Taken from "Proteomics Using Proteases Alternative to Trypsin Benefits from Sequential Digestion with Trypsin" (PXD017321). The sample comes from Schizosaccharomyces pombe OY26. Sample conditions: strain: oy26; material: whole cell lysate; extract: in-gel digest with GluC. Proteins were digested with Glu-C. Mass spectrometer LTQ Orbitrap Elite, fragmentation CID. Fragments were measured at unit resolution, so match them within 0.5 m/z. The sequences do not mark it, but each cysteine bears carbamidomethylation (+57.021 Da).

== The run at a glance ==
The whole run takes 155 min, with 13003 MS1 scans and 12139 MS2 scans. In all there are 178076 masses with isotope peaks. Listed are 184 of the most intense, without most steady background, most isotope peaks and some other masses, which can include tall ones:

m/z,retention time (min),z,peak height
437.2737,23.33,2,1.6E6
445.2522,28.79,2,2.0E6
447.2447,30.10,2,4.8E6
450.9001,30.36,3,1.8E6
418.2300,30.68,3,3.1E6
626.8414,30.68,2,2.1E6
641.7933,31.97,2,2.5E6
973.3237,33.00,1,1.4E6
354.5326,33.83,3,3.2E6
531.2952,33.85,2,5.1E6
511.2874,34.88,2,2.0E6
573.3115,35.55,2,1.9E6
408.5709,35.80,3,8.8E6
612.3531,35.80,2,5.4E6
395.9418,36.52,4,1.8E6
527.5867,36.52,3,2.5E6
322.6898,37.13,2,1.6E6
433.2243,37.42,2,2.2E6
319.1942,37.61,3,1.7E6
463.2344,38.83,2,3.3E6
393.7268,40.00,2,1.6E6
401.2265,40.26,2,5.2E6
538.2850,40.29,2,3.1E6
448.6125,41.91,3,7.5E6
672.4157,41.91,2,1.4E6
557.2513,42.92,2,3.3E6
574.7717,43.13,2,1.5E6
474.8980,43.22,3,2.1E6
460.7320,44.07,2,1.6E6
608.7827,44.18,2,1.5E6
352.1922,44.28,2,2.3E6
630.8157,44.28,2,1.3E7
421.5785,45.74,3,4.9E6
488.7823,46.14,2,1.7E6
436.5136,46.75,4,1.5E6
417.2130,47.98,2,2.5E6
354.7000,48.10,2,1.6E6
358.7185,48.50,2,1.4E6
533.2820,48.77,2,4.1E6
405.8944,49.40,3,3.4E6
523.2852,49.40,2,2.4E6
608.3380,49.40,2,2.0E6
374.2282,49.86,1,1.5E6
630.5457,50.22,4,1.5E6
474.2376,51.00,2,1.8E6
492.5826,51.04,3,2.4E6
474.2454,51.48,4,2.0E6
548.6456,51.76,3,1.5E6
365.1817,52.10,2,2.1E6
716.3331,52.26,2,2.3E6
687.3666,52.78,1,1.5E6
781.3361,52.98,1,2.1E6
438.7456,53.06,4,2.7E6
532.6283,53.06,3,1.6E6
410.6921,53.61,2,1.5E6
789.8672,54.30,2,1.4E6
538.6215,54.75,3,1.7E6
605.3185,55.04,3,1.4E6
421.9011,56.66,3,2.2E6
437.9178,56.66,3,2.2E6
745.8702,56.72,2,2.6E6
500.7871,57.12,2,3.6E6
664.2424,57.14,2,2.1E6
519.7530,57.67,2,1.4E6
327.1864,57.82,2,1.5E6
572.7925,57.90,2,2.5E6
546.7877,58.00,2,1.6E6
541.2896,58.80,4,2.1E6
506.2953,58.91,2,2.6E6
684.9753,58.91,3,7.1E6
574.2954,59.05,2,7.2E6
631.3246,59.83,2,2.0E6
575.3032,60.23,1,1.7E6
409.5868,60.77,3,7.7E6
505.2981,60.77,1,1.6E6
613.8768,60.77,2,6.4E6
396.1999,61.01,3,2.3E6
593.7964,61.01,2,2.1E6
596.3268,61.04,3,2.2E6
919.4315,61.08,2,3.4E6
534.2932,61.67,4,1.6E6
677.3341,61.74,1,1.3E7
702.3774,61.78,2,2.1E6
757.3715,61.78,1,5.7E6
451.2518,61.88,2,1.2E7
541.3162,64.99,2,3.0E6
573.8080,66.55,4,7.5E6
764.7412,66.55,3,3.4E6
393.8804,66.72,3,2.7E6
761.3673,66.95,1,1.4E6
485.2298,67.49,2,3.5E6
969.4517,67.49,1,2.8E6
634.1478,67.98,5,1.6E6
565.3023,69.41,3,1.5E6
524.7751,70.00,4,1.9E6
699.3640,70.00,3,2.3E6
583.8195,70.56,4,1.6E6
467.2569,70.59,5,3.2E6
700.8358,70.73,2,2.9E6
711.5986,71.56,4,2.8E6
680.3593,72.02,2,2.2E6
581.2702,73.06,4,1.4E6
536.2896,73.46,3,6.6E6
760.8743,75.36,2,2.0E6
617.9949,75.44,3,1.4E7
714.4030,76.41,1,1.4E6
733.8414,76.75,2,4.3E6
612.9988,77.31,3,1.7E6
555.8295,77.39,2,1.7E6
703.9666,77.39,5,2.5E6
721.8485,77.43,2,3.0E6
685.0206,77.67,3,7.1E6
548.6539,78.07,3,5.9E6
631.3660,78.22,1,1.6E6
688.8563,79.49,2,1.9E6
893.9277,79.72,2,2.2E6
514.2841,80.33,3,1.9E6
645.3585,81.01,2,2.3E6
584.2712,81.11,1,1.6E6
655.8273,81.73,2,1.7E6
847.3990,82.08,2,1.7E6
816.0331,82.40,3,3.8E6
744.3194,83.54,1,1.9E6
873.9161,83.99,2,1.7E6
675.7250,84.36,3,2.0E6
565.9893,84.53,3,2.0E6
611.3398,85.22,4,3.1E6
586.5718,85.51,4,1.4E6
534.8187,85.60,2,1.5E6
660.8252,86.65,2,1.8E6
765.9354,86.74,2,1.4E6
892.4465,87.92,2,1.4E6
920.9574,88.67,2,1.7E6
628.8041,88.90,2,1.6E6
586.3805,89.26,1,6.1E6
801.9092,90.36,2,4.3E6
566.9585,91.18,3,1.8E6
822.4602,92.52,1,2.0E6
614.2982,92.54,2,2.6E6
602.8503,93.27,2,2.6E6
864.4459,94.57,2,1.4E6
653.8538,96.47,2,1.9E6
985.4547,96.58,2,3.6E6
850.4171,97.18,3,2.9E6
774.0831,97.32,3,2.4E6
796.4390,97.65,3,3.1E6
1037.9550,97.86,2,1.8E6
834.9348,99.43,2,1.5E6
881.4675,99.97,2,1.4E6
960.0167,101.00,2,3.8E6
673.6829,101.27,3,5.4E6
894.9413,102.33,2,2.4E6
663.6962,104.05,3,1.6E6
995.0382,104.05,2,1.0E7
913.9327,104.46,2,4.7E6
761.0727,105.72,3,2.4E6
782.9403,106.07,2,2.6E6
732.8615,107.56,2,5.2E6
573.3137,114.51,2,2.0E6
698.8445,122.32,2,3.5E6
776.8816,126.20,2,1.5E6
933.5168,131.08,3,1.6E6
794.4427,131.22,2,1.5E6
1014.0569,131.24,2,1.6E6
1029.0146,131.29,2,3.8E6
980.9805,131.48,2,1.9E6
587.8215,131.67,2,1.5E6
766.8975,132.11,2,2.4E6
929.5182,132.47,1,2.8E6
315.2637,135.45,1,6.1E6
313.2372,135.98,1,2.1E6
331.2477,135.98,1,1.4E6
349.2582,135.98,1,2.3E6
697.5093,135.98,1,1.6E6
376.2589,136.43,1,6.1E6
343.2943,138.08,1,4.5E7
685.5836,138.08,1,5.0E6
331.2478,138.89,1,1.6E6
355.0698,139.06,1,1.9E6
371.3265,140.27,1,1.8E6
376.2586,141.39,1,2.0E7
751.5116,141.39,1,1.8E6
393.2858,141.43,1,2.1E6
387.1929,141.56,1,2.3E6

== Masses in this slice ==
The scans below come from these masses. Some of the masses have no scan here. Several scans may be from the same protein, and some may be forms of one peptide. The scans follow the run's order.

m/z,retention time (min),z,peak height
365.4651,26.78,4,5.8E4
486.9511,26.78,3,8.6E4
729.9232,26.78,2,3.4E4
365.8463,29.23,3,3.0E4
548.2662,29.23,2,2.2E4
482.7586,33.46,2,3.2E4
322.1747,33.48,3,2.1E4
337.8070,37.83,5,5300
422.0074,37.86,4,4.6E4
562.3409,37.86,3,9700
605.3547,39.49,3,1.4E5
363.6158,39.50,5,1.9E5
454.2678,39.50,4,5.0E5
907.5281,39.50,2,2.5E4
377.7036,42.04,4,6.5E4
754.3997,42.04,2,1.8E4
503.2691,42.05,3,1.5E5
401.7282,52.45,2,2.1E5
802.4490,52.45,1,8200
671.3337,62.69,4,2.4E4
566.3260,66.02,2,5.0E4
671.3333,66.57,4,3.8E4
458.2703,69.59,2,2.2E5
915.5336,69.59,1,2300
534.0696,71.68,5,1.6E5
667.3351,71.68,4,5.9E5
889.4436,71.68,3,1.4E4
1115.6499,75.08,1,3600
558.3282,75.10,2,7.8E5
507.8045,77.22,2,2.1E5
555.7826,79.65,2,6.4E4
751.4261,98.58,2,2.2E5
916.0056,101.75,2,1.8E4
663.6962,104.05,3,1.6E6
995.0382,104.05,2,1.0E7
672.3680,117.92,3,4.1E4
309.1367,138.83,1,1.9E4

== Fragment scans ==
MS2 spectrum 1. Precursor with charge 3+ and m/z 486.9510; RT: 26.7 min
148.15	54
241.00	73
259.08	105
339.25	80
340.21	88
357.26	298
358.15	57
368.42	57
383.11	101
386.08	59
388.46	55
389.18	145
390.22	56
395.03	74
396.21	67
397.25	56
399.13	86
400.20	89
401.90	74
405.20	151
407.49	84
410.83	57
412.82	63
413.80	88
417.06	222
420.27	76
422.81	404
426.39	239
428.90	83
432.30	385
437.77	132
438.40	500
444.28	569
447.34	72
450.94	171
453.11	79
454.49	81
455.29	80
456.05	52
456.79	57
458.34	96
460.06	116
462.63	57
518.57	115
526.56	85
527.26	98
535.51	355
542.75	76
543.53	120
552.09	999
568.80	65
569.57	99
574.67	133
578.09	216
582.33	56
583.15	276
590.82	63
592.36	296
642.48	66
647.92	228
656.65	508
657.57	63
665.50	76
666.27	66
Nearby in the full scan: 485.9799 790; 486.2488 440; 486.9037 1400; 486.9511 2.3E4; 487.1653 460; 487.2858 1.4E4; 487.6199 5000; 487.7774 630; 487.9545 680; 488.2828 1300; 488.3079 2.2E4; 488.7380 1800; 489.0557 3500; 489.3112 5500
ID: KIDRRSGKKIEE
Estimated probability: 99%
Other possibilities: none
Source protein: Elongation factor 1-alpha-A (tef101, P0CT53) (or a close relative)
Ion assignments:
y1: 148.15
y2-H2O: 259.08
b3-H2O: 339.25
b3-NH3: 340.21
b3: 357.26
b3 iso1: 358.15
b7^2: 407.49
b11^3 or y11-H2O^3: 438.40
y11^3: 444.28
b9-H2O^2: 526.56
b9^2: 535.51
y9^2: 552.09
b10^2: 592.36
b11^2: 656.65

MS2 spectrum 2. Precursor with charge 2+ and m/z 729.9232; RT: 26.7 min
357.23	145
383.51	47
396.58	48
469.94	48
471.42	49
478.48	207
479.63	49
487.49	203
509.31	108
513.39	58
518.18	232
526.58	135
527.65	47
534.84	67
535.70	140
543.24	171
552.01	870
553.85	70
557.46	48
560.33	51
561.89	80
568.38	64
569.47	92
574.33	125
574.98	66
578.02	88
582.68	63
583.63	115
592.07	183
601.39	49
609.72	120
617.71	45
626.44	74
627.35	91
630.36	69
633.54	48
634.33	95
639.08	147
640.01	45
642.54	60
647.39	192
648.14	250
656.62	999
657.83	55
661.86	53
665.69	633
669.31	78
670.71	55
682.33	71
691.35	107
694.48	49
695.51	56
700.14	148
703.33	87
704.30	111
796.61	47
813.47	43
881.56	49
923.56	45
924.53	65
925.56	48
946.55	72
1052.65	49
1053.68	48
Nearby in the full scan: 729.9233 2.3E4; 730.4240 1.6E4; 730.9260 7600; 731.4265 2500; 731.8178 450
Same neutral mass as scan 1, at another charge and at about the same time. Shared peaks include that scan's b3, b10^2, b11^2 and y9^2.
ID: KIDRRSGKKIEE
Estimated probability: 99%
Other possibilities: none
Source protein: Elongation factor 1-alpha-A (tef101, P0CT53) (or a close relative)
Ion assignments:
b3: 357.23
b4: 513.39
y4: 518.18
y9^2: 552.01
b10^2: 592.07
b11^2: 656.62
y11^2: 665.69
b5: 669.31
y6: 703.33
b7: 813.47
b8-H2O: 923.56
b8-NH3: 924.53
b8-NH3 iso1: 925.56
y8: 946.55
b9-NH3: 1052.65

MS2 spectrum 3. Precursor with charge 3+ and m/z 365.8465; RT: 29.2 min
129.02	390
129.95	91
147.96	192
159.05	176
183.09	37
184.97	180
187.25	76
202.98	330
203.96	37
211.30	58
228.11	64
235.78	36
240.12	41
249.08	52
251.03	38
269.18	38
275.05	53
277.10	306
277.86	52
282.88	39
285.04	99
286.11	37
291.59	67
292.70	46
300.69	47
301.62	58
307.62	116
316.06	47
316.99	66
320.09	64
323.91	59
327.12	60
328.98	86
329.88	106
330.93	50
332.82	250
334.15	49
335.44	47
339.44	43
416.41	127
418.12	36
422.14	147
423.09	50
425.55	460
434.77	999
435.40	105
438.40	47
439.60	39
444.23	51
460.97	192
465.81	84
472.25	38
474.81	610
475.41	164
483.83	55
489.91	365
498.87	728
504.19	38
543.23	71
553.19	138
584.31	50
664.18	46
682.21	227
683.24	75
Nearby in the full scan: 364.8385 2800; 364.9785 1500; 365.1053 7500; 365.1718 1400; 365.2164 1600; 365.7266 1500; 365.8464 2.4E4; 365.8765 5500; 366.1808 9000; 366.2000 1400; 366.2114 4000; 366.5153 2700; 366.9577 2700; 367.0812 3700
ID: VKSVEMHHE
Estimated probability: 99%
Other possibilities: none
Source protein: Elongation factor 1-alpha-A (tef101, P0CT53) (or a close relative)
Ion assignments:
y1: 147.96
b2: 228.11
y4^2: 277.10
y2: 285.04
y5-H2O^2 or y8^3: 332.82
y3: 422.14
y3 iso1: 423.09
y7^2: 434.77
b8-H2O^2: 465.81
b8^2: 474.81
y8^2: 498.87
b5: 543.23
y4: 553.19
y5: 682.21
y5 iso1: 683.24

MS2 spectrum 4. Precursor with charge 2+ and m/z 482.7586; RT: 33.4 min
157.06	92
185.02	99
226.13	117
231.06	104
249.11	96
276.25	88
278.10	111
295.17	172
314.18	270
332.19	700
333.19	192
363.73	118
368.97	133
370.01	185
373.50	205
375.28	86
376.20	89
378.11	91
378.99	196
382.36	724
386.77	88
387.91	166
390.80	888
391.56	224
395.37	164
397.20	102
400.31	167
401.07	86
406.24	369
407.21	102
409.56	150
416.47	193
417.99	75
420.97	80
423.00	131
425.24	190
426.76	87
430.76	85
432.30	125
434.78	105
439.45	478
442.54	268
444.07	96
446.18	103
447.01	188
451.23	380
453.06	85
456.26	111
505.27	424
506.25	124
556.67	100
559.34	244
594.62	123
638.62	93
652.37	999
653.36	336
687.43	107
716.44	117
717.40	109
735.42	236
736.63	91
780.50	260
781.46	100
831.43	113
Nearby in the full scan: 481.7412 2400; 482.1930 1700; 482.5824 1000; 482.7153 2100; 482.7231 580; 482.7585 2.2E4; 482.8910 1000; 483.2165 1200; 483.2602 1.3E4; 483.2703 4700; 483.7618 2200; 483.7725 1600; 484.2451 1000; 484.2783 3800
ID: SPKFVKSGD
Estimated probability: 99%
Other possibilities: none
Source protein: Elongation factor 1-alpha-A (tef101, P0CT53) (or a close relative)
Ion assignments:
a2: 157.06
b2: 185.02
y3: 278.10
b3-H2O: 295.17
y7^2: 390.80
y4: 406.24
y4 iso1: 407.21
y8^2: 439.45
y5: 505.27
y5 iso1: 506.25
b5: 559.34
y6: 652.37
y6 iso1: 653.36
b6: 687.43
y7: 780.50
y7 iso1: 781.46
b8: 831.43

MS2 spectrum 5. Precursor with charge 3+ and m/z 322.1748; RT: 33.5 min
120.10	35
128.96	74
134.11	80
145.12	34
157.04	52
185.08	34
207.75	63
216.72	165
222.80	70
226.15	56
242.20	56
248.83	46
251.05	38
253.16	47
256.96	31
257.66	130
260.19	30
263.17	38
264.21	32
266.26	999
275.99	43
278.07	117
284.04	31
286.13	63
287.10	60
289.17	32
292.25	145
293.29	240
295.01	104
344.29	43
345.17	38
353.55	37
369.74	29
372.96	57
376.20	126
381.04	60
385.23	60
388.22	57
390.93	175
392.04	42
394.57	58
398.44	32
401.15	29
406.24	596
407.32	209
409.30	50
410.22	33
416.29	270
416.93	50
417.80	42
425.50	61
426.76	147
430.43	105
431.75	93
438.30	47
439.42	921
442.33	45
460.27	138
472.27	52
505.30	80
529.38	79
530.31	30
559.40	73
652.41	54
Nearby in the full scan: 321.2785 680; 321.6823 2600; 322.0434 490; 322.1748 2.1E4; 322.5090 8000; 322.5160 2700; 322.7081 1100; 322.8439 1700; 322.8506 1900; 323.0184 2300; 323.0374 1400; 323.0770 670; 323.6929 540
The same neutral mass as scan 4, at another charge and at about the same time. Recurring here: scan 4's b2, b5, y3, y4, y5, y6, y7^2 and y8^2.
ID: SPKFVKSGD
Estimated probability: 99%
Other possibilities: none
Source protein: Elongation factor 1-alpha-A (tef101, P0CT53) (or a close relative)
Ion assignments:
imm. F: 120.10
y1: 134.11
b2: 185.08
y3: 278.07
y8^3: 293.29
y7^2: 390.93
y4: 406.24
y4 iso1: 407.32
b8^2: 416.29
y8-H2O^2: 430.43
y8^2: 439.42
b4: 460.27
y5: 505.30
b5: 559.40
y6: 652.41

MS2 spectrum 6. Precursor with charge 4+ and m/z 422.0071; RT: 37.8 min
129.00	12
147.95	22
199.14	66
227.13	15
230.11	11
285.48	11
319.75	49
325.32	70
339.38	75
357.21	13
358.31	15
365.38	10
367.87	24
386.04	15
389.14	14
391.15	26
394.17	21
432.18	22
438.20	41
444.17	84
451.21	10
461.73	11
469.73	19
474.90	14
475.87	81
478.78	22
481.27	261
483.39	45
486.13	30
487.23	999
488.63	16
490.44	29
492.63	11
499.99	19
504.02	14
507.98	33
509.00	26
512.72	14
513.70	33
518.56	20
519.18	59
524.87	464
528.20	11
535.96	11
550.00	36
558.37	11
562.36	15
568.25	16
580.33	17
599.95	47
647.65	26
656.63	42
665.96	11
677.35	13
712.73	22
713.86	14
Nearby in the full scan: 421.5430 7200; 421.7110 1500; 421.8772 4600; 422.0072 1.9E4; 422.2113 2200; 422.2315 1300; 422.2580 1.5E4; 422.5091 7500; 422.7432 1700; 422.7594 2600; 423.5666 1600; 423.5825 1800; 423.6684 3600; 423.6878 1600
ID: LIEKIDRRSGKKIE
Estimated probability: 90%
Other possibilities: none
Source protein: Elongation factor 1-alpha-A (tef101, P0CT53) (or a close relative)
Ion assignments:
y1: 147.95
a2: 199.14
y11^3: 444.17
b12^3: 475.87
y12-H2O^3: 481.27
y8^2 or y12^3: 487.23
y13^3: 524.87

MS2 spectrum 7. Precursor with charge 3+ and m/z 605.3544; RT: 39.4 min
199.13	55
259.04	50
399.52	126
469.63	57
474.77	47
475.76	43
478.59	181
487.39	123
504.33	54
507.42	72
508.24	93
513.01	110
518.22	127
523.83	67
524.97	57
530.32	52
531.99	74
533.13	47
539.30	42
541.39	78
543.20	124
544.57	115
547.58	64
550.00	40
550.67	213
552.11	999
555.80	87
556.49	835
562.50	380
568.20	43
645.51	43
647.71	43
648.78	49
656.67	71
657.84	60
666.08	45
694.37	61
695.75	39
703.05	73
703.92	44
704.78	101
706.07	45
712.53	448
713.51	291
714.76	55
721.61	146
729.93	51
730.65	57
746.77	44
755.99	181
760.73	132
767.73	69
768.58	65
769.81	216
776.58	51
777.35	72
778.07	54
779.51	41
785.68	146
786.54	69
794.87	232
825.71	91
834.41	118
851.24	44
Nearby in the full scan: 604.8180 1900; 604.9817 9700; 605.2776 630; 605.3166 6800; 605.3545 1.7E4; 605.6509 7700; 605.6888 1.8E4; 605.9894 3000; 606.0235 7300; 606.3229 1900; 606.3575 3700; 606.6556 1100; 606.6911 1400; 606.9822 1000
Relative to scan 2, this peptide measures about 355.21 Da heavier. Recurring here: that scan's y4, y9^2 and y11^2. Shifted by that mass, divided by the ion's charge: that scan's b3 to 712.53 (b6 here), b10^2 to 769.81 (b13^2 here), b11^2 to 834.41 (b14^2 here).
ID: LIEKIDRRSGKKIEE
Estimated probability: 99%
Other possibilities: none
Source protein: Elongation factor 1-alpha-A (tef101, P0CT53) (or a close relative)
Ion assignments:
y2-H2O: 259.04
b8^2: 513.01
y4: 518.22
y9^2: 552.11
b9^2: 556.49
y11^2: 666.08
b6-H2O: 694.37
b6: 712.53
y12^2: 729.93
b13-H2O^2: 760.73
b13^2: 769.81
y13-H2O^2: 785.68
y13^2: 794.87
b14^2: 834.41

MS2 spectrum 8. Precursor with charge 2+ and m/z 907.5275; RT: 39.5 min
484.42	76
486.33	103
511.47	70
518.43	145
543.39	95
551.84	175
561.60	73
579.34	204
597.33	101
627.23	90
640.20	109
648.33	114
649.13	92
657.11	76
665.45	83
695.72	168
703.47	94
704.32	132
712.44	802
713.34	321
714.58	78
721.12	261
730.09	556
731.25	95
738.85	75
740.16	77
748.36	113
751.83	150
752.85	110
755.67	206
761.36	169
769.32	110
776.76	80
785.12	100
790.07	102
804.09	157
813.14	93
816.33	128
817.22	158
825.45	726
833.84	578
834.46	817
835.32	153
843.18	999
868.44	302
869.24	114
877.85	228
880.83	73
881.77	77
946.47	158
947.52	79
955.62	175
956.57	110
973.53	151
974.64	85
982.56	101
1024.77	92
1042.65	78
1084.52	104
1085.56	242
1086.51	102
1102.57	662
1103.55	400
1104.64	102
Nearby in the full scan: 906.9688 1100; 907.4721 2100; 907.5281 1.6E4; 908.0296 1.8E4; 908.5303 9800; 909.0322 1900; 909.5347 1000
Same neutral mass as scan 7, at another charge and at about the same time. Shared peaks include scan 7's b6, y4, y9^2 and y12^2.
ID: LIEKIDRRSGKKIEE
Estimated probability: 99%
Other possibilities: none
Source protein: Elongation factor 1-alpha-A (tef101, P0CT53) (or a close relative)
Ion assignments:
b4: 484.42
y4: 518.43
y9^2: 551.84
b5-H2O: 579.34
b5: 597.33
y6: 703.47
b6: 712.44
b6 iso1: 713.34
y12^2: 730.09
b7: 868.44
y8: 946.47
y8 iso1: 947.52
b8: 1024.77
y9-NH3: 1085.56
y9-NH3 iso1: 1086.51
y9: 1102.57
y9 iso1: 1103.55

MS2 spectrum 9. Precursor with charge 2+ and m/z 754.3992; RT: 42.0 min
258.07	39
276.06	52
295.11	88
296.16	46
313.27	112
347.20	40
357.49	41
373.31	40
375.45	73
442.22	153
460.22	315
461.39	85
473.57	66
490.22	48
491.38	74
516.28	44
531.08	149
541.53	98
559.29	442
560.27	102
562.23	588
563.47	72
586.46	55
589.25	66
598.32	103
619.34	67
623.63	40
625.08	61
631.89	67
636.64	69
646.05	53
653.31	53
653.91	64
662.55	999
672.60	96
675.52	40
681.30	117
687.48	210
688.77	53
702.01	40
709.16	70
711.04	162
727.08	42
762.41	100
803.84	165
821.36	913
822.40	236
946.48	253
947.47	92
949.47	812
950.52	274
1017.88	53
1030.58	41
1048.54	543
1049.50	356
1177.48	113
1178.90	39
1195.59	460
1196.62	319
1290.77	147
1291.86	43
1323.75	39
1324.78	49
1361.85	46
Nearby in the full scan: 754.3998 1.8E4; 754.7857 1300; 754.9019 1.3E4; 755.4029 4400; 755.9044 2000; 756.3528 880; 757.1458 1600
Relative to scan 4, the neutral mass is about 543.28 Da heavier. The peaks in common include scan 4's b5 and b6. Moved by the same mass: that scan's y3 to 821.36 (y8 here), y4 to 949.47 (y9 here), y5 to 1048.54 (y10 here), y6 to 1195.59 (y11 here), y7 to 1323.75 (y12 here).
ID: SPKFVKSGDACIAK
Estimated probability: 99%
Other possibilities: none
Source protein: Elongation factor 1-alpha-A (tef101, P0CT53) (or a close relative)
Ion assignments:
b3-H2O: 295.11
b3 or y3-H2O: 313.27
b4-H2O: 442.22
b4: 460.22
b4 iso1: 461.39
y4: 491.38
b5: 559.29
b5 iso1: 560.27
y5: 562.23
y11^2: 598.32
y12^2: 662.55
b13^2: 681.30
b6: 687.48
y13^2: 711.04
y8: 821.36
y8 iso1: 822.40
b9: 946.48
b9 iso1: 947.47
y9: 949.47
y9 iso1: 950.52
y10-H2O: 1030.58
y10: 1048.54
y10 iso1: 1049.50
b11: 1177.48
y11: 1195.59
y11 iso1: 1196.62
b12: 1290.77
b12 iso1: 1291.86
y12: 1323.75

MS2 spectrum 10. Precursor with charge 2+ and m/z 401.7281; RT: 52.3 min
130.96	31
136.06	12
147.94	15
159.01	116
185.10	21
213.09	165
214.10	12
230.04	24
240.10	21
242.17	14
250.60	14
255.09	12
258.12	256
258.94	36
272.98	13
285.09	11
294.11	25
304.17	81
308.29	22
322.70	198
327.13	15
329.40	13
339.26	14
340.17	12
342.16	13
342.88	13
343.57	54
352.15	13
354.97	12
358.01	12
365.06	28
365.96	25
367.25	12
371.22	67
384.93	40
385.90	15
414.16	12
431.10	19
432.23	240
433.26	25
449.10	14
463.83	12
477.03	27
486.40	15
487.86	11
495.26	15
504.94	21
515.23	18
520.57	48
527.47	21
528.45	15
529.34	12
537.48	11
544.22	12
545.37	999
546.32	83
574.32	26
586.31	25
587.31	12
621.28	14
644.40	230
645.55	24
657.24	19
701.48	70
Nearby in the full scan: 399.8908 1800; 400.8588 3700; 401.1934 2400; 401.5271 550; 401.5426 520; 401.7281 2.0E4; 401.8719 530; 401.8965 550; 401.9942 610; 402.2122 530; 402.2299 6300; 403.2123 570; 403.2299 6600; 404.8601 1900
ID: TGVIKPGM
Estimated probability: 99%
Other possibilities: none
Source protein: Elongation factor 1-alpha-A (tef101, P0CT53) (or a close relative)
Ion assignments:
b2: 159.01
b3-H2O: 240.10
b3: 258.12
y3: 304.17
y6^2: 322.70
b4: 371.22
y4: 432.23
y4 iso1: 433.26
y5: 545.37
y5 iso1: 546.32
y6: 644.40
y6 iso1: 645.55
y7: 701.48

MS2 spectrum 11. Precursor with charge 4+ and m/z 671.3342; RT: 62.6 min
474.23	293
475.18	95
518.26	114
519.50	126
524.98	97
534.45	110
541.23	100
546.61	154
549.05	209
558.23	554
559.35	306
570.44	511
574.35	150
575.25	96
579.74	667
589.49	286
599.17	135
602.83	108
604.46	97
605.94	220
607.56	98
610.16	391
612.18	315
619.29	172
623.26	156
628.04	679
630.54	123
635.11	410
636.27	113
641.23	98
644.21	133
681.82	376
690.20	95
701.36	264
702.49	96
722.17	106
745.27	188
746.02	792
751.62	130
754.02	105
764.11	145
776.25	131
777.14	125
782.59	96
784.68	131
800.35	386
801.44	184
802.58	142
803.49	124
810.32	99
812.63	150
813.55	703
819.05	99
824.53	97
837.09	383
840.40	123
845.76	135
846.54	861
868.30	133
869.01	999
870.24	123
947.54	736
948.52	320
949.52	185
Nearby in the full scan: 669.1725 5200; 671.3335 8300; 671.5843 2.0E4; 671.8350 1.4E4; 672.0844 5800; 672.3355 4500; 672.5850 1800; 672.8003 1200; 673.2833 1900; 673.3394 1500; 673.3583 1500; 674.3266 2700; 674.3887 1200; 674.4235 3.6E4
ID: SPKFVKSGDACIAKM[Oxidation]VPSKPMCVE
Estimated probability: 90%
Other possibilities: none
Source protein: Elongation factor 1-alpha-A (tef101, P0CT53) (or a close relative)
Ion assignments:
y15^3 or b16^3: 579.74
b11^2: 589.49
y5: 635.11
y5 iso1: 636.27
b13^2: 681.82
b15^2: 819.05
y8: 947.54
y8 iso1: 948.52

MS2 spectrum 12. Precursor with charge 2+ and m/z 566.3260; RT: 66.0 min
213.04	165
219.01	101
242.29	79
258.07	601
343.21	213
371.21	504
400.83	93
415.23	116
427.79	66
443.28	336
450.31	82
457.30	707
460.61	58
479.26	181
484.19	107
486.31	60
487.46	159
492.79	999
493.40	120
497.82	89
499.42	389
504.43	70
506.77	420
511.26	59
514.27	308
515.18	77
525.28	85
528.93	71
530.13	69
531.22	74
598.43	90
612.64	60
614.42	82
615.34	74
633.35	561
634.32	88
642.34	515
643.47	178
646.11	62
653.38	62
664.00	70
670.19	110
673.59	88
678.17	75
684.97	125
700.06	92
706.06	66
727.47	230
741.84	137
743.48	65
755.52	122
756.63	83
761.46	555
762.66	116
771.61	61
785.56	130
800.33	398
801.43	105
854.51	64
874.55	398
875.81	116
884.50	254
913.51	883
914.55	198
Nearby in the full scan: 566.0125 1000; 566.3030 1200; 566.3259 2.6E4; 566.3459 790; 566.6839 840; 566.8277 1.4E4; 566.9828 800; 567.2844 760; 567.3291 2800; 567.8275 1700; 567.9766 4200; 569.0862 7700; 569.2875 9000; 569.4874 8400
Relative to scan 10, the neutral mass is about 329.20 Da heavier. The peaks in common include scan 10's b3 and b4. Shifted by that mass, divided by the ion's charge: that scan's y3 to 633.35 (y6 here), y4 to 761.46 (y7 here), y5 to 874.55 (y8 here), y6^2 to 487.46 (y9^2 here).
ID: TGVIKPGM[Oxidation]IVT
Estimated probability: 95%
Other possibilities: none
Source protein: Elongation factor 1-alpha-A (tef101, P0CT53) (or a close relative)
Ion assignments:
y2: 219.01
b3: 258.07
a4: 343.21
b4: 371.21
b8^2: 400.83
b9^2: 457.30
y4: 479.26
y9^2: 487.46
b5: 499.42
b10^2 or y10-H2O^2: 506.77
y6: 633.35
y6 iso1: 634.32
b7: 653.38
y7-H2O: 743.48
y7: 761.46
b8: 800.33
b8 iso1: 801.43
y8: 874.55
b9: 913.51
b9 iso1: 914.55

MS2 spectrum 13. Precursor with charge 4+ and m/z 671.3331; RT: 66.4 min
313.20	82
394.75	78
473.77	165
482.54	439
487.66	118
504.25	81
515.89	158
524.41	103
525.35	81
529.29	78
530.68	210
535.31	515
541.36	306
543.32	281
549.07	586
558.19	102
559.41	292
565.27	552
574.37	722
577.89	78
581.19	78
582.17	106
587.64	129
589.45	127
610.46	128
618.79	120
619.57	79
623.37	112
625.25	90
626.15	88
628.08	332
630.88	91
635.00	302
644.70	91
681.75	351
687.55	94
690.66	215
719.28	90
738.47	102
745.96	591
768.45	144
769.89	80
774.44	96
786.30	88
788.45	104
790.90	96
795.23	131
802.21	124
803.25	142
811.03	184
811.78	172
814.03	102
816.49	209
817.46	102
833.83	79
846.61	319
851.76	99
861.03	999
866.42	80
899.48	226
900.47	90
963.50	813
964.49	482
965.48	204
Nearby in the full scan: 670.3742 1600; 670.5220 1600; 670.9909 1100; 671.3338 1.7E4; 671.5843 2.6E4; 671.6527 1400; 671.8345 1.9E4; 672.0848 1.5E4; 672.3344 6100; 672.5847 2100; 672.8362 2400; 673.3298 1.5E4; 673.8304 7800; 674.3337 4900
Compared with scan 9, this peptide measures about 1174.52 Da heavier. Recurring here: that scan's b5, b6 and b13^2.
ID: SPKFVKSGDACIAKMVPSKPM[Oxidation]CVE
Estimated probability: 98%
Other possibilities: none
Source protein: Elongation factor 1-alpha-A (tef101, P0CT53) (or a close relative)
Ion assignments:
b3: 313.20
b9^2: 473.77
b5-H2O or b15^3: 541.36
b5: 559.41
b16^3: 574.37
b11^2: 589.45
b13^2: 681.75
b6: 687.55
b7: 774.44
b15^2: 811.03
y7: 866.42
y8: 963.50
y8 iso1: 964.49

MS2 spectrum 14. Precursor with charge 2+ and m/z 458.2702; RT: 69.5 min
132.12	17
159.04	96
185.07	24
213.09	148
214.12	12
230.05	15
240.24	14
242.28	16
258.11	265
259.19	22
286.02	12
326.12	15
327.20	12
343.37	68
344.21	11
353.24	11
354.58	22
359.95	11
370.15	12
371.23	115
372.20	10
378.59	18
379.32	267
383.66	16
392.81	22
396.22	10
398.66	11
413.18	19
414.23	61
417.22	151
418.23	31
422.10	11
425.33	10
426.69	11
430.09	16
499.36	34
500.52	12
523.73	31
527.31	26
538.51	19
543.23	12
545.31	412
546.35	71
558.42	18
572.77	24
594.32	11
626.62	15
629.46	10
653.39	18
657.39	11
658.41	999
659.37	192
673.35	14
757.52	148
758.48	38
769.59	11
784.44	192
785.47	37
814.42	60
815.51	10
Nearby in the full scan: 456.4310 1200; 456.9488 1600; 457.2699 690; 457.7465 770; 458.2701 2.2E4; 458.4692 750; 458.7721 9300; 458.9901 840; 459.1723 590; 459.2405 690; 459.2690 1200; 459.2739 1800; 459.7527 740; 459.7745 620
Compared with scan 10, the neutral mass is about 113.08 Da heavier. Shared peaks include that scan's b2, b3 and b4. Shifted by that mass, divided by the ion's charge: that scan's y3 to 417.22 (y4 here), y4 to 545.31 (y5 here), y5 to 658.41 (y6 here), y6 to 757.52 (y7 here), y6^2 to 379.32 (y7^2 here).
ID: TGVIKPGMI
Estimated probability: 99%
Other possibilities: none
Source protein: Elongation factor 1-alpha-A (tef101, P0CT53) (or a close relative)
Ion assignments:
b2: 159.04
b3: 258.11
b4: 371.23
b4 iso1: 372.20
y7^2: 379.32
b8^2: 392.81
y4: 417.22
y4 iso1: 418.23
b5: 499.36
b5 iso1: 500.52
y5-H2O: 527.31
y5: 545.31
y5 iso1: 546.35
y6: 658.41
y6 iso1: 659.37
y7: 757.52
y7 iso1: 758.48
b8: 784.44
b8 iso1: 785.47
y8: 814.42
y8 iso1: 815.51

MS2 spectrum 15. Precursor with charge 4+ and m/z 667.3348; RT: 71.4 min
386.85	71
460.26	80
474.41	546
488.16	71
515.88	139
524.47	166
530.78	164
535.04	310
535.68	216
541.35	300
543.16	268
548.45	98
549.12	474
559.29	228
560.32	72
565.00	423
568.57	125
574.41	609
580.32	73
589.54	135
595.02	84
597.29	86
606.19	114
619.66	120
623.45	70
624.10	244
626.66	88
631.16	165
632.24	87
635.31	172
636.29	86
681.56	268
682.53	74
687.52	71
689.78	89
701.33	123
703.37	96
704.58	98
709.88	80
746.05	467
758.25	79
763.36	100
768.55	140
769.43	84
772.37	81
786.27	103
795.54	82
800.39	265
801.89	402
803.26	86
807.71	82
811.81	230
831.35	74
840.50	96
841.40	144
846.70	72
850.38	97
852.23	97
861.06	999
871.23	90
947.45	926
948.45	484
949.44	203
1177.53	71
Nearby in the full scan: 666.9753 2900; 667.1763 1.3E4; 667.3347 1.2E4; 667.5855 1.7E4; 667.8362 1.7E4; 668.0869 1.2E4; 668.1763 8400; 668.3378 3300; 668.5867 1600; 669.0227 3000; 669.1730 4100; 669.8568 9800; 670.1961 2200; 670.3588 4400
Relative to scan 13, this peptide measures about 15.99 Da lighter. The peaks in common include that scan's b5, b6 and b13^2. Shifted by that mass: scan 13's y7 to 850.38, y8 to 947.45.
ID: SPKFVKSGDACIAKMVPSKPMCVE
Estimated probability: 99%
Other possibilities: none
Source protein: Elongation factor 1-alpha-A (tef101, P0CT53) (or a close relative)
Ion assignments:
b4: 460.26
b15^3 or b5-H2O: 541.35
b5: 559.29
b5 iso1: 560.32
y15^3 or b16^3: 574.41
b11^2 or y10^2: 589.54
y5: 635.31
y5 iso1: 636.29
b13^2: 681.56
b6: 687.52
y6: 763.36
b22^3: 807.71
b8: 831.35
y7: 850.38
y8: 947.45
y8 iso1: 948.45

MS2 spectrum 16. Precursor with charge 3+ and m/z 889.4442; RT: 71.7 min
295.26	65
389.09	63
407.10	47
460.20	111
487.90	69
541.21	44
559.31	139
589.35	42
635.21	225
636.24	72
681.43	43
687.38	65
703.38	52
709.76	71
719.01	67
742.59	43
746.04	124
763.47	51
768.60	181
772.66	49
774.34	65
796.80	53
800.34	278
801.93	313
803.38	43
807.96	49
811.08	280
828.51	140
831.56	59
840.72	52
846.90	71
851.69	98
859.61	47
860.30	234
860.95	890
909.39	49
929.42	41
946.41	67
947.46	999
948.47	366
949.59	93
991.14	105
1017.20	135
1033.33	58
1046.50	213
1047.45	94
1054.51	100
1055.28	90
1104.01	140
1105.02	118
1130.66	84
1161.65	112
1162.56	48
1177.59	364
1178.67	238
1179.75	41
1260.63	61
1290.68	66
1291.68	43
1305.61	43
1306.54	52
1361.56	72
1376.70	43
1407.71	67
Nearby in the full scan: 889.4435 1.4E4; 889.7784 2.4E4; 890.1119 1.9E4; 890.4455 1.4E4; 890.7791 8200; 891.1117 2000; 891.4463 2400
The same neutral mass as scan 15, at another charge and at about the same time. The peaks in common include that scan's b4, b5, b6, b8, b13^2, y5, y6 and y8.
ID: SPKFVKSGDACIAKMVPSKPMCVE
Estimated probability: 99%
Other possibilities: none
Source protein: Elongation factor 1-alpha-A (tef101, P0CT53) (or a close relative)
Ion assignments:
b3-H2O: 295.26
y3-H2O: 389.09
y3: 407.10
b4: 460.20
b5: 559.31
y5: 635.21
y5 iso1: 636.24
b13^2: 681.43
b6: 687.38
y6: 763.47
b7: 774.34
b15-H2O^2: 801.93
b15^2: 811.08
b8: 831.56
b9: 946.41
y8: 947.46
y8 iso1: 948.47
y9: 1046.50
y9 iso1: 1047.45
y19^2: 1054.51
y20^2: 1104.01
b21^2: 1130.66
b12: 1290.68
b12 iso1: 1291.68
y11: 1305.61
b13: 1361.56
y12: 1376.70

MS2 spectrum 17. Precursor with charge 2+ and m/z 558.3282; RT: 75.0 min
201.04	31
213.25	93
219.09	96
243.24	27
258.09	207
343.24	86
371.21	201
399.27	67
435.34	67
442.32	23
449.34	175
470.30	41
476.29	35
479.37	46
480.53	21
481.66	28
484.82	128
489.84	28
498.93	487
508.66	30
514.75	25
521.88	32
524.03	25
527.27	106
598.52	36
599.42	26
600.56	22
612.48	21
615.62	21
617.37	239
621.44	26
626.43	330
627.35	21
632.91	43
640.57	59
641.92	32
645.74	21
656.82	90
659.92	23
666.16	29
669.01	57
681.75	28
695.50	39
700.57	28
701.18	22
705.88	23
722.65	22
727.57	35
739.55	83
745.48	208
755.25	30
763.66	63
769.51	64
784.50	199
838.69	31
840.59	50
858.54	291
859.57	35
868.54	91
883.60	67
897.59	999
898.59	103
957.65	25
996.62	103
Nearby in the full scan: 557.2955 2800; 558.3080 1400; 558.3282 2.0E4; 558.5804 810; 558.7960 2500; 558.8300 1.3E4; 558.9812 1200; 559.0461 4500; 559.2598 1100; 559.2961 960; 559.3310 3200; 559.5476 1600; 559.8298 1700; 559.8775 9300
Against scan 12, this peptide measures about 16.00 Da lighter. The peaks in common include scan 12's b3, b4 and y2. Moved by the same mass, divided by the ion's charge: scan 12's b8 to 784.50, b9 to 897.59, b9^2 to 449.34, y6 to 617.37, y7 to 745.48.
ID: TGVIKPGMIVT
Estimated probability: 99%
Other possibilities: none
Source protein: Elongation factor 1-alpha-A (tef101, P0CT53) (or a close relative)
Ion assignments:
y2: 219.09
b3: 258.09
a4: 343.24
b4: 371.21
b9^2: 449.34
b10^2 or y10-H2O^2: 498.93
y6: 617.37
y7: 745.48
b8: 784.50
y8-H2O: 840.59
y8: 858.54
y8 iso1: 859.57
b9: 897.59
b9 iso1: 898.59
y9: 957.65
b10: 996.62

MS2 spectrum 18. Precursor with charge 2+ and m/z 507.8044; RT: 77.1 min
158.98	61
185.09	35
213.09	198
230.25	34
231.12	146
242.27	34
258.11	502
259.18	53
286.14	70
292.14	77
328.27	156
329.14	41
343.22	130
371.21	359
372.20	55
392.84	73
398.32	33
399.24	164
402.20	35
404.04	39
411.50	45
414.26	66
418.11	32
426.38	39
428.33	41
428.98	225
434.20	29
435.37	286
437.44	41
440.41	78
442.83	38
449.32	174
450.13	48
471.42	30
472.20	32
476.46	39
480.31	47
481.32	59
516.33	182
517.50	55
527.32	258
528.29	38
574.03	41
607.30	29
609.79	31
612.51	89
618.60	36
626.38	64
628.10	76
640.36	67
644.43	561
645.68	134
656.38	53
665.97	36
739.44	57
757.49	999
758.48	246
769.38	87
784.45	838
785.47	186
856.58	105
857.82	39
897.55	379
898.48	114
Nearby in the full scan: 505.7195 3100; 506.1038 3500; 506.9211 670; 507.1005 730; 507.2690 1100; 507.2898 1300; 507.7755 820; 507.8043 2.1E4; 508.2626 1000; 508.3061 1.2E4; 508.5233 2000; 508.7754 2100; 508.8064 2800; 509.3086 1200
Against scan 14, the neutral mass is about 99.07 Da heavier. Recurring here: scan 14's b3, b4 and b8. Moved by the same mass, divided by the ion's charge: that scan's y4 to 516.33 (y5 here), y5 to 644.43 (y6 here), y6 to 757.49 (y7 here), y7 to 856.58 (y8 here), y7^2 to 428.98 (y8^2 here).
ID: TGVIKPGMIV
Estimated probability: 99%
Other possibilities: none
Source protein: Elongation factor 1-alpha-A (tef101, P0CT53) (or a close relative)
Ion assignments:
y2-H2O: 213.09
a3: 230.25
y2: 231.12
b3: 258.11
a4: 343.22
b4: 371.21
b4 iso1: 372.20
y8^2: 428.98
b9^2: 449.32
b5-H2O: 481.32
y5: 516.33
y5 iso1: 517.50
y6-H2O: 626.38
y6: 644.43
y7-H2O: 739.44
y7: 757.49
y7 iso1: 758.48
b8: 784.45
b8 iso1: 785.47
y8: 856.58
b9: 897.55
b9 iso1: 898.48

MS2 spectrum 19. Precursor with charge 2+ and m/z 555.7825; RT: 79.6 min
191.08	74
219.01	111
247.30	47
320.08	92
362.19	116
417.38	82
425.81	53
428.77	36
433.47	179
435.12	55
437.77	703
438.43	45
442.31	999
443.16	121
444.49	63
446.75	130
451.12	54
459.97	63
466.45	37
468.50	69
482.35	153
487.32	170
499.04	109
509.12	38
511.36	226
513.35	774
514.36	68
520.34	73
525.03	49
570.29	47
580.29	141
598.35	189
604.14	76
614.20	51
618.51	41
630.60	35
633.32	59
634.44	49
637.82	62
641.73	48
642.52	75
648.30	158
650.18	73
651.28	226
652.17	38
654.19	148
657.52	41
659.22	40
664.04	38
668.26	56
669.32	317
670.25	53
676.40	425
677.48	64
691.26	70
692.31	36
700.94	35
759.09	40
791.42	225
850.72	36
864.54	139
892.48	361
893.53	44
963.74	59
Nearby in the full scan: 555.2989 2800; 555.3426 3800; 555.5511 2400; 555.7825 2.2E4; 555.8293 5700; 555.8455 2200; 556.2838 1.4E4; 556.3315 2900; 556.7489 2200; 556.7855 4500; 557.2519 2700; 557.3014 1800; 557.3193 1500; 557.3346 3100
ID: AFTDYAPLGR
Estimated probability: 99%
Other possibilities: none
Source protein: Elongation factor 1-alpha-A (tef101, P0CT53) (or a close relative)
Ion assignments:
a2: 191.08
b2: 219.01
b3: 320.08
b4: 435.12
y8-H2O^2: 437.77
y4: 442.31
y4 iso1: 443.16
y8^2: 446.75
y9-H2O^2: 511.36
y5: 513.35
y5 iso1: 514.36
y9^2: 520.34
a5: 570.29
b5-H2O: 580.29
b5: 598.35
b6-H2O: 651.28
b6-H2O iso1: 652.17
b6: 669.32
b6 iso1: 670.25
y6: 676.40
y6 iso1: 677.48
y7: 791.42
y8: 892.48
y8 iso1: 893.53

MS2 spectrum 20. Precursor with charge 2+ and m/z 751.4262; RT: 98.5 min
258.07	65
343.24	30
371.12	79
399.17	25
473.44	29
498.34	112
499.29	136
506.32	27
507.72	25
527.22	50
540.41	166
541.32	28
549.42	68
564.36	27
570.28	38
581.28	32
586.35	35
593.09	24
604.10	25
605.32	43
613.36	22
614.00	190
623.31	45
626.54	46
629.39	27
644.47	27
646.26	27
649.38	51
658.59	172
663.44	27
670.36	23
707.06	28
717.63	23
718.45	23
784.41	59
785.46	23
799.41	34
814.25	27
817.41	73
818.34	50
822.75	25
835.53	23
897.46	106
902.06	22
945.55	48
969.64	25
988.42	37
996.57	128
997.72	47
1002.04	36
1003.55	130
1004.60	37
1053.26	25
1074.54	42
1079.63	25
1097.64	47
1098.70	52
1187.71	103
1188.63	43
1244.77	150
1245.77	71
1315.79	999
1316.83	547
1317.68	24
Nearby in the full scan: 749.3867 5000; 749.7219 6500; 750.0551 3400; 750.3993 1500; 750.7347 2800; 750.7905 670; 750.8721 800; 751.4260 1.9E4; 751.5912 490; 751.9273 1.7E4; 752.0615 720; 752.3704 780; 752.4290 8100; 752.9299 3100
Against scan 17, this peptide measures about 386.20 Da heavier. Shared peaks include scan 17's b4, b8, b9 and b10. Moved by the same mass: that scan's y2 to 605.32 (y6 here), y6 to 1003.55 (y10 here).
ID: TGVIKPGMIVTFAPA
Estimated probability: 99%
Other possibilities: none
Source protein: Elongation factor 1-alpha-A (tef101, P0CT53) (or a close relative)
Ion assignments:
a4: 343.24
b4: 371.12
b5: 499.29
y5: 506.32
b11-H2O^2: 540.41
y6: 605.32
y12-H2O^2 or b12-H2O^2: 614.00
b13^2: 658.59
y7: 718.45
b8: 784.41
b8 iso1: 785.46
b9: 897.46
b10: 996.57
b10 iso1: 997.72
y10: 1003.55
y10 iso1: 1004.60
b11-H2O: 1079.63
b11: 1097.64
y12 or b12: 1244.77
b13: 1315.79
b13 iso1: 1316.83

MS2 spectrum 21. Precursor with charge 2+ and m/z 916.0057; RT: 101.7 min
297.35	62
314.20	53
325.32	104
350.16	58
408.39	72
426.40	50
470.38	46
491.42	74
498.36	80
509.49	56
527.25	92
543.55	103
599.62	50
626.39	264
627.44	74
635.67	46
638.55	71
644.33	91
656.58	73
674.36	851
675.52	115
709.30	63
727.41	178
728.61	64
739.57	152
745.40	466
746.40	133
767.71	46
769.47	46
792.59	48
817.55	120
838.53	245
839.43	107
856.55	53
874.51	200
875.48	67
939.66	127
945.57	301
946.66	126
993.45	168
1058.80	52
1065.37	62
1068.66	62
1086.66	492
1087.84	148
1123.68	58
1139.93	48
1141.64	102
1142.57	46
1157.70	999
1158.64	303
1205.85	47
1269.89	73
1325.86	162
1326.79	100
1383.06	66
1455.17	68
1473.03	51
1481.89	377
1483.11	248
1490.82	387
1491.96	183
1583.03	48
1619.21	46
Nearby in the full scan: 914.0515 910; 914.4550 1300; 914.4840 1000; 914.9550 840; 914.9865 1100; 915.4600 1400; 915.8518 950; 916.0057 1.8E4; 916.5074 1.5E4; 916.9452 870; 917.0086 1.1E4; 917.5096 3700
ID: VIKPGMIVTFAPAGVTTE
Estimated probability: 99%
Other possibilities: none
Source protein: Elongation factor 1-alpha-A (tef101, P0CT53) (or a close relative)
Ion assignments:
y3: 350.16
b9^2: 470.38
b6: 626.39
b6 iso1: 627.44
y7: 674.36
y7 iso1: 675.52
y8-H2O: 727.41
y8-H2O iso1: 728.61
b7: 739.57
y8: 745.40
y8 iso1: 746.40
b8: 838.53
b8 iso1: 839.43
y9-H2O: 874.51
y9-H2O iso1: 875.48
b9: 939.66
y10: 993.45
b10-H2O: 1068.66
b10: 1086.66
b10 iso1: 1087.84
b11: 1157.70
b11 iso1: 1158.64
b13: 1325.86
b13 iso1: 1326.79
b15: 1481.89
y15: 1490.82
y15 iso1: 1491.96
b16: 1583.03

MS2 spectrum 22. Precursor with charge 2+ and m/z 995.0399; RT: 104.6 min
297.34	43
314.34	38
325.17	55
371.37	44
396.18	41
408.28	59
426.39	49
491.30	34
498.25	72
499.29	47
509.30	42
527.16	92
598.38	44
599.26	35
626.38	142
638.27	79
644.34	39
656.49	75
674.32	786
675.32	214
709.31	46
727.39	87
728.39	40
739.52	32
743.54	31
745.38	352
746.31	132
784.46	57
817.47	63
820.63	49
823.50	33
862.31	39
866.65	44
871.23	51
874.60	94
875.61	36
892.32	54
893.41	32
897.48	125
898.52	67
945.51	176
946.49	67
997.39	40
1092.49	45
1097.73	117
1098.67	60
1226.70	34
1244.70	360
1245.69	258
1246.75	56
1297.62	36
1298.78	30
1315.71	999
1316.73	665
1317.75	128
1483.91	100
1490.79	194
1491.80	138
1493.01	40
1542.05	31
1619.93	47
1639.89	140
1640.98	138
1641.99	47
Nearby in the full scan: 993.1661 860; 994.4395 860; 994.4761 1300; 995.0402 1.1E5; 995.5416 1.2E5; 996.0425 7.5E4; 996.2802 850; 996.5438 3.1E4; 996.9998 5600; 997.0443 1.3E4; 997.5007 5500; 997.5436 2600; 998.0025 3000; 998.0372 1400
Against scan 21, the neutral mass is about 158.07 Da heavier. Shared peaks include that scan's y7, y8 and y15. Shifted by that mass: that scan's b6 to 784.46 (b8 here), b7 to 897.48 (b9 here), b9 to 1097.73 (b11 here), b10 to 1244.70 (b12 here), b11 to 1315.71 (b13 here).
ID: TGVIKPGMIVTFAPAGVTTE
Estimated probability: 99%
Other possibilities: none
Source protein: Elongation factor 1-alpha-A (tef101, P0CT53) (or a close relative)
Ion assignments:
b4: 371.37
y7: 674.32
y7 iso1: 675.32
y8-H2O: 727.39
y8: 745.38
y8 iso1: 746.31
b8: 784.46
y17^2: 866.65
y9: 892.32
y9 iso1: 893.41
b9: 897.48
b9 iso1: 898.52
y11: 1092.49
b11: 1097.73
b11 iso1: 1098.67
b12-H2O: 1226.70
b12: 1244.70
b12 iso1: 1245.69
b13: 1315.71
b13 iso1: 1316.73
b15: 1483.91
y15: 1490.79
y15 iso1: 1491.80
b17: 1639.89
b17 iso1: 1640.98

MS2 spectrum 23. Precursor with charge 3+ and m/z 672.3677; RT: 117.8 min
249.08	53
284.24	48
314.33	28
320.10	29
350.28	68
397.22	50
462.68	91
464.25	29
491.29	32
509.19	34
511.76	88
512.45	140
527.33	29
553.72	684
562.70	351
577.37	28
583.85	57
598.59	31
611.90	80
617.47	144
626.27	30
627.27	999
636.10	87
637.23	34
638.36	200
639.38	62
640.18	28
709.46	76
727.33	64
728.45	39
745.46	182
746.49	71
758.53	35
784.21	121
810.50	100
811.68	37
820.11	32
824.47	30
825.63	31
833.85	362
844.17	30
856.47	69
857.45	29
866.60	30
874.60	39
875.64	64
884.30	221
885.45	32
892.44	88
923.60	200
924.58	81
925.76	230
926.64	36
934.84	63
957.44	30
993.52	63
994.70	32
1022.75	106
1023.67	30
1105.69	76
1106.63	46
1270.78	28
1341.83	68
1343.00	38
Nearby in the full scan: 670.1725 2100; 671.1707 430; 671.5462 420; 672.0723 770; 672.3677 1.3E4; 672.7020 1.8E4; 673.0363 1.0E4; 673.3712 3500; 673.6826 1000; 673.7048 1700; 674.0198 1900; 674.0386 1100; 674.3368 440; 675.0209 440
Relative to scan 22, the neutral mass is about 26.02 Da heavier. Recurring here: scan 22's y8, y9 and y17^2. Moved by the same mass: scan 22's b4 to 397.22, b8 to 810.50, b9 to 923.60, b12 to 1270.78, b13 to 1341.83.
ID: [Delta:H(2)C(2)]-TGVIKPGMIVTFAPAGVTTE
Estimated probability: 70%
Other possibilities: something unlisted, probability 30%
Source protein: Elongation factor 1-alpha-A (tef101, P0CT53) (or a close relative), if the peptide is right
Ion assignments:
y2: 249.08
b3: 284.24
y3: 350.28
b4: 397.22
b9^2: 462.68
b10^2: 511.76
b11^2: 562.70
y6: 577.37
b12-H2O^2 or b12-NH3^2: 627.27
b12^2: 636.10
y8-H2O: 727.33
y8-H2O iso1: 728.45
y8: 745.46
b16^2: 784.21
b8: 810.50
b8 iso1: 811.68
b17^2: 833.85
y17^2: 866.60
b18^2: 884.30
y9: 892.44
b9: 923.60
b9 iso1: 924.58
b19-H2O^2: 925.76
y10: 993.52
y10 iso1: 994.70
b10: 1022.75
b10 iso1: 1023.67
b11-H2O: 1105.69
b11-H2O iso1: 1106.63
b12: 1270.78
b13: 1341.83
b13 iso1: 1343.00

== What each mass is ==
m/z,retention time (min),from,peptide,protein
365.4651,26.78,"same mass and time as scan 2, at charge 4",KIDRRSGKKIEE,tef101 (or a close relative)
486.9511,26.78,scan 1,KIDRRSGKKIEE,tef101 (or a close relative)
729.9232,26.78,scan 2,KIDRRSGKKIEE,tef101 (or a close relative)
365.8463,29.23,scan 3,VKSVEMHHE,tef101 (or a close relative)
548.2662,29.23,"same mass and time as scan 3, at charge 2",VKSVEMHHE,tef101 (or a close relative)
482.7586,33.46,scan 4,SPKFVKSGD,tef101 (or a close relative)
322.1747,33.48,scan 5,SPKFVKSGD,tef101 (or a close relative)
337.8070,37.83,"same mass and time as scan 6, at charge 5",LIEKIDRRSGKKIE,tef101 (or a close relative)
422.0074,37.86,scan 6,LIEKIDRRSGKKIE,tef101 (or a close relative)
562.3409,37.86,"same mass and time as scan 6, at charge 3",LIEKIDRRSGKKIE,tef101 (or a close relative)
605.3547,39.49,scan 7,LIEKIDRRSGKKIEE,tef101 (or a close relative)
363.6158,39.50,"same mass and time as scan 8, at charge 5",LIEKIDRRSGKKIEE,tef101 (or a close relative)
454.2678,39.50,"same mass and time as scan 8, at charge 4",LIEKIDRRSGKKIEE,tef101 (or a close relative)
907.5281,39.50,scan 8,LIEKIDRRSGKKIEE,tef101 (or a close relative)
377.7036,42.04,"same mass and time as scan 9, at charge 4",SPKFVKSGDACIAK,tef101 (or a close relative)
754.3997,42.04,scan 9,SPKFVKSGDACIAK,tef101 (or a close relative)
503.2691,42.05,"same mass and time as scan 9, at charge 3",SPKFVKSGDACIAK,tef101 (or a close relative)
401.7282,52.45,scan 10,TGVIKPGM,tef101 (or a close relative)
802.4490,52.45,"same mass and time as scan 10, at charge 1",TGVIKPGM,tef101 (or a close relative)
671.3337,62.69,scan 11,SPKFVKSGDACIAKM[Oxidation]VPSKPMCVE,tef101 (or a close relative)
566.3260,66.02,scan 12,TGVIKPGM[Oxidation]IVT,tef101 (or a close relative)
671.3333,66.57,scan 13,SPKFVKSGDACIAKMVPSKPM[Oxidation]CVE,tef101 (or a close relative)
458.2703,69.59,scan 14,TGVIKPGMI,tef101 (or a close relative)
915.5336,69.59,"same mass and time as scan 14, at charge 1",TGVIKPGMI,tef101 (or a close relative)
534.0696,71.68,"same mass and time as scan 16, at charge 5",SPKFVKSGDACIAKMVPSKPMCVE,tef101 (or a close relative)
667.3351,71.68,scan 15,SPKFVKSGDACIAKMVPSKPMCVE,tef101 (or a close relative)
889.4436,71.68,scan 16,SPKFVKSGDACIAKMVPSKPMCVE,tef101 (or a close relative)
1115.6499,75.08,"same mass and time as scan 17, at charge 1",TGVIKPGMIVT,tef101 (or a close relative)
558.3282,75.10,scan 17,TGVIKPGMIVT,tef101 (or a close relative)
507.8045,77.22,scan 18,TGVIKPGMIV,tef101 (or a close relative)
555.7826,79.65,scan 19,AFTDYAPLGR,tef101 (or a close relative)
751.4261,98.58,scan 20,TGVIKPGMIVTFAPA,tef101 (or a close relative)
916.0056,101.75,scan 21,VIKPGMIVTFAPAGVTTE,tef101 (or a close relative)
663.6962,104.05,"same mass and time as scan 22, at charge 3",TGVIKPGMIVTFAPAGVTTE,tef101 (or a close relative)
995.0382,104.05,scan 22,TGVIKPGMIVTFAPAGVTTE,tef101 (or a close relative)
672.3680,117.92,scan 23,[Delta:H(2)C(2)]-TGVIKPGMIVTFAPAGVTTE (uncertain),"tef101 (or a close relative), if the peptide is right"
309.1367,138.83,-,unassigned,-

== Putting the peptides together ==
- Scans 1, 2, 3, 4, 5, 6, 7, 8, 9, 10, 11, 12, 13, 14, 15, 16, 17, 18, 19, 20, 21 and 22: 15 peptides of Elongation factor 1-alpha-A (tef101, P0CT53). These scans cover residues 267-295 and 373-421 of its 460 residues. Each could also come from a close relative. Scan 23 may belong here too.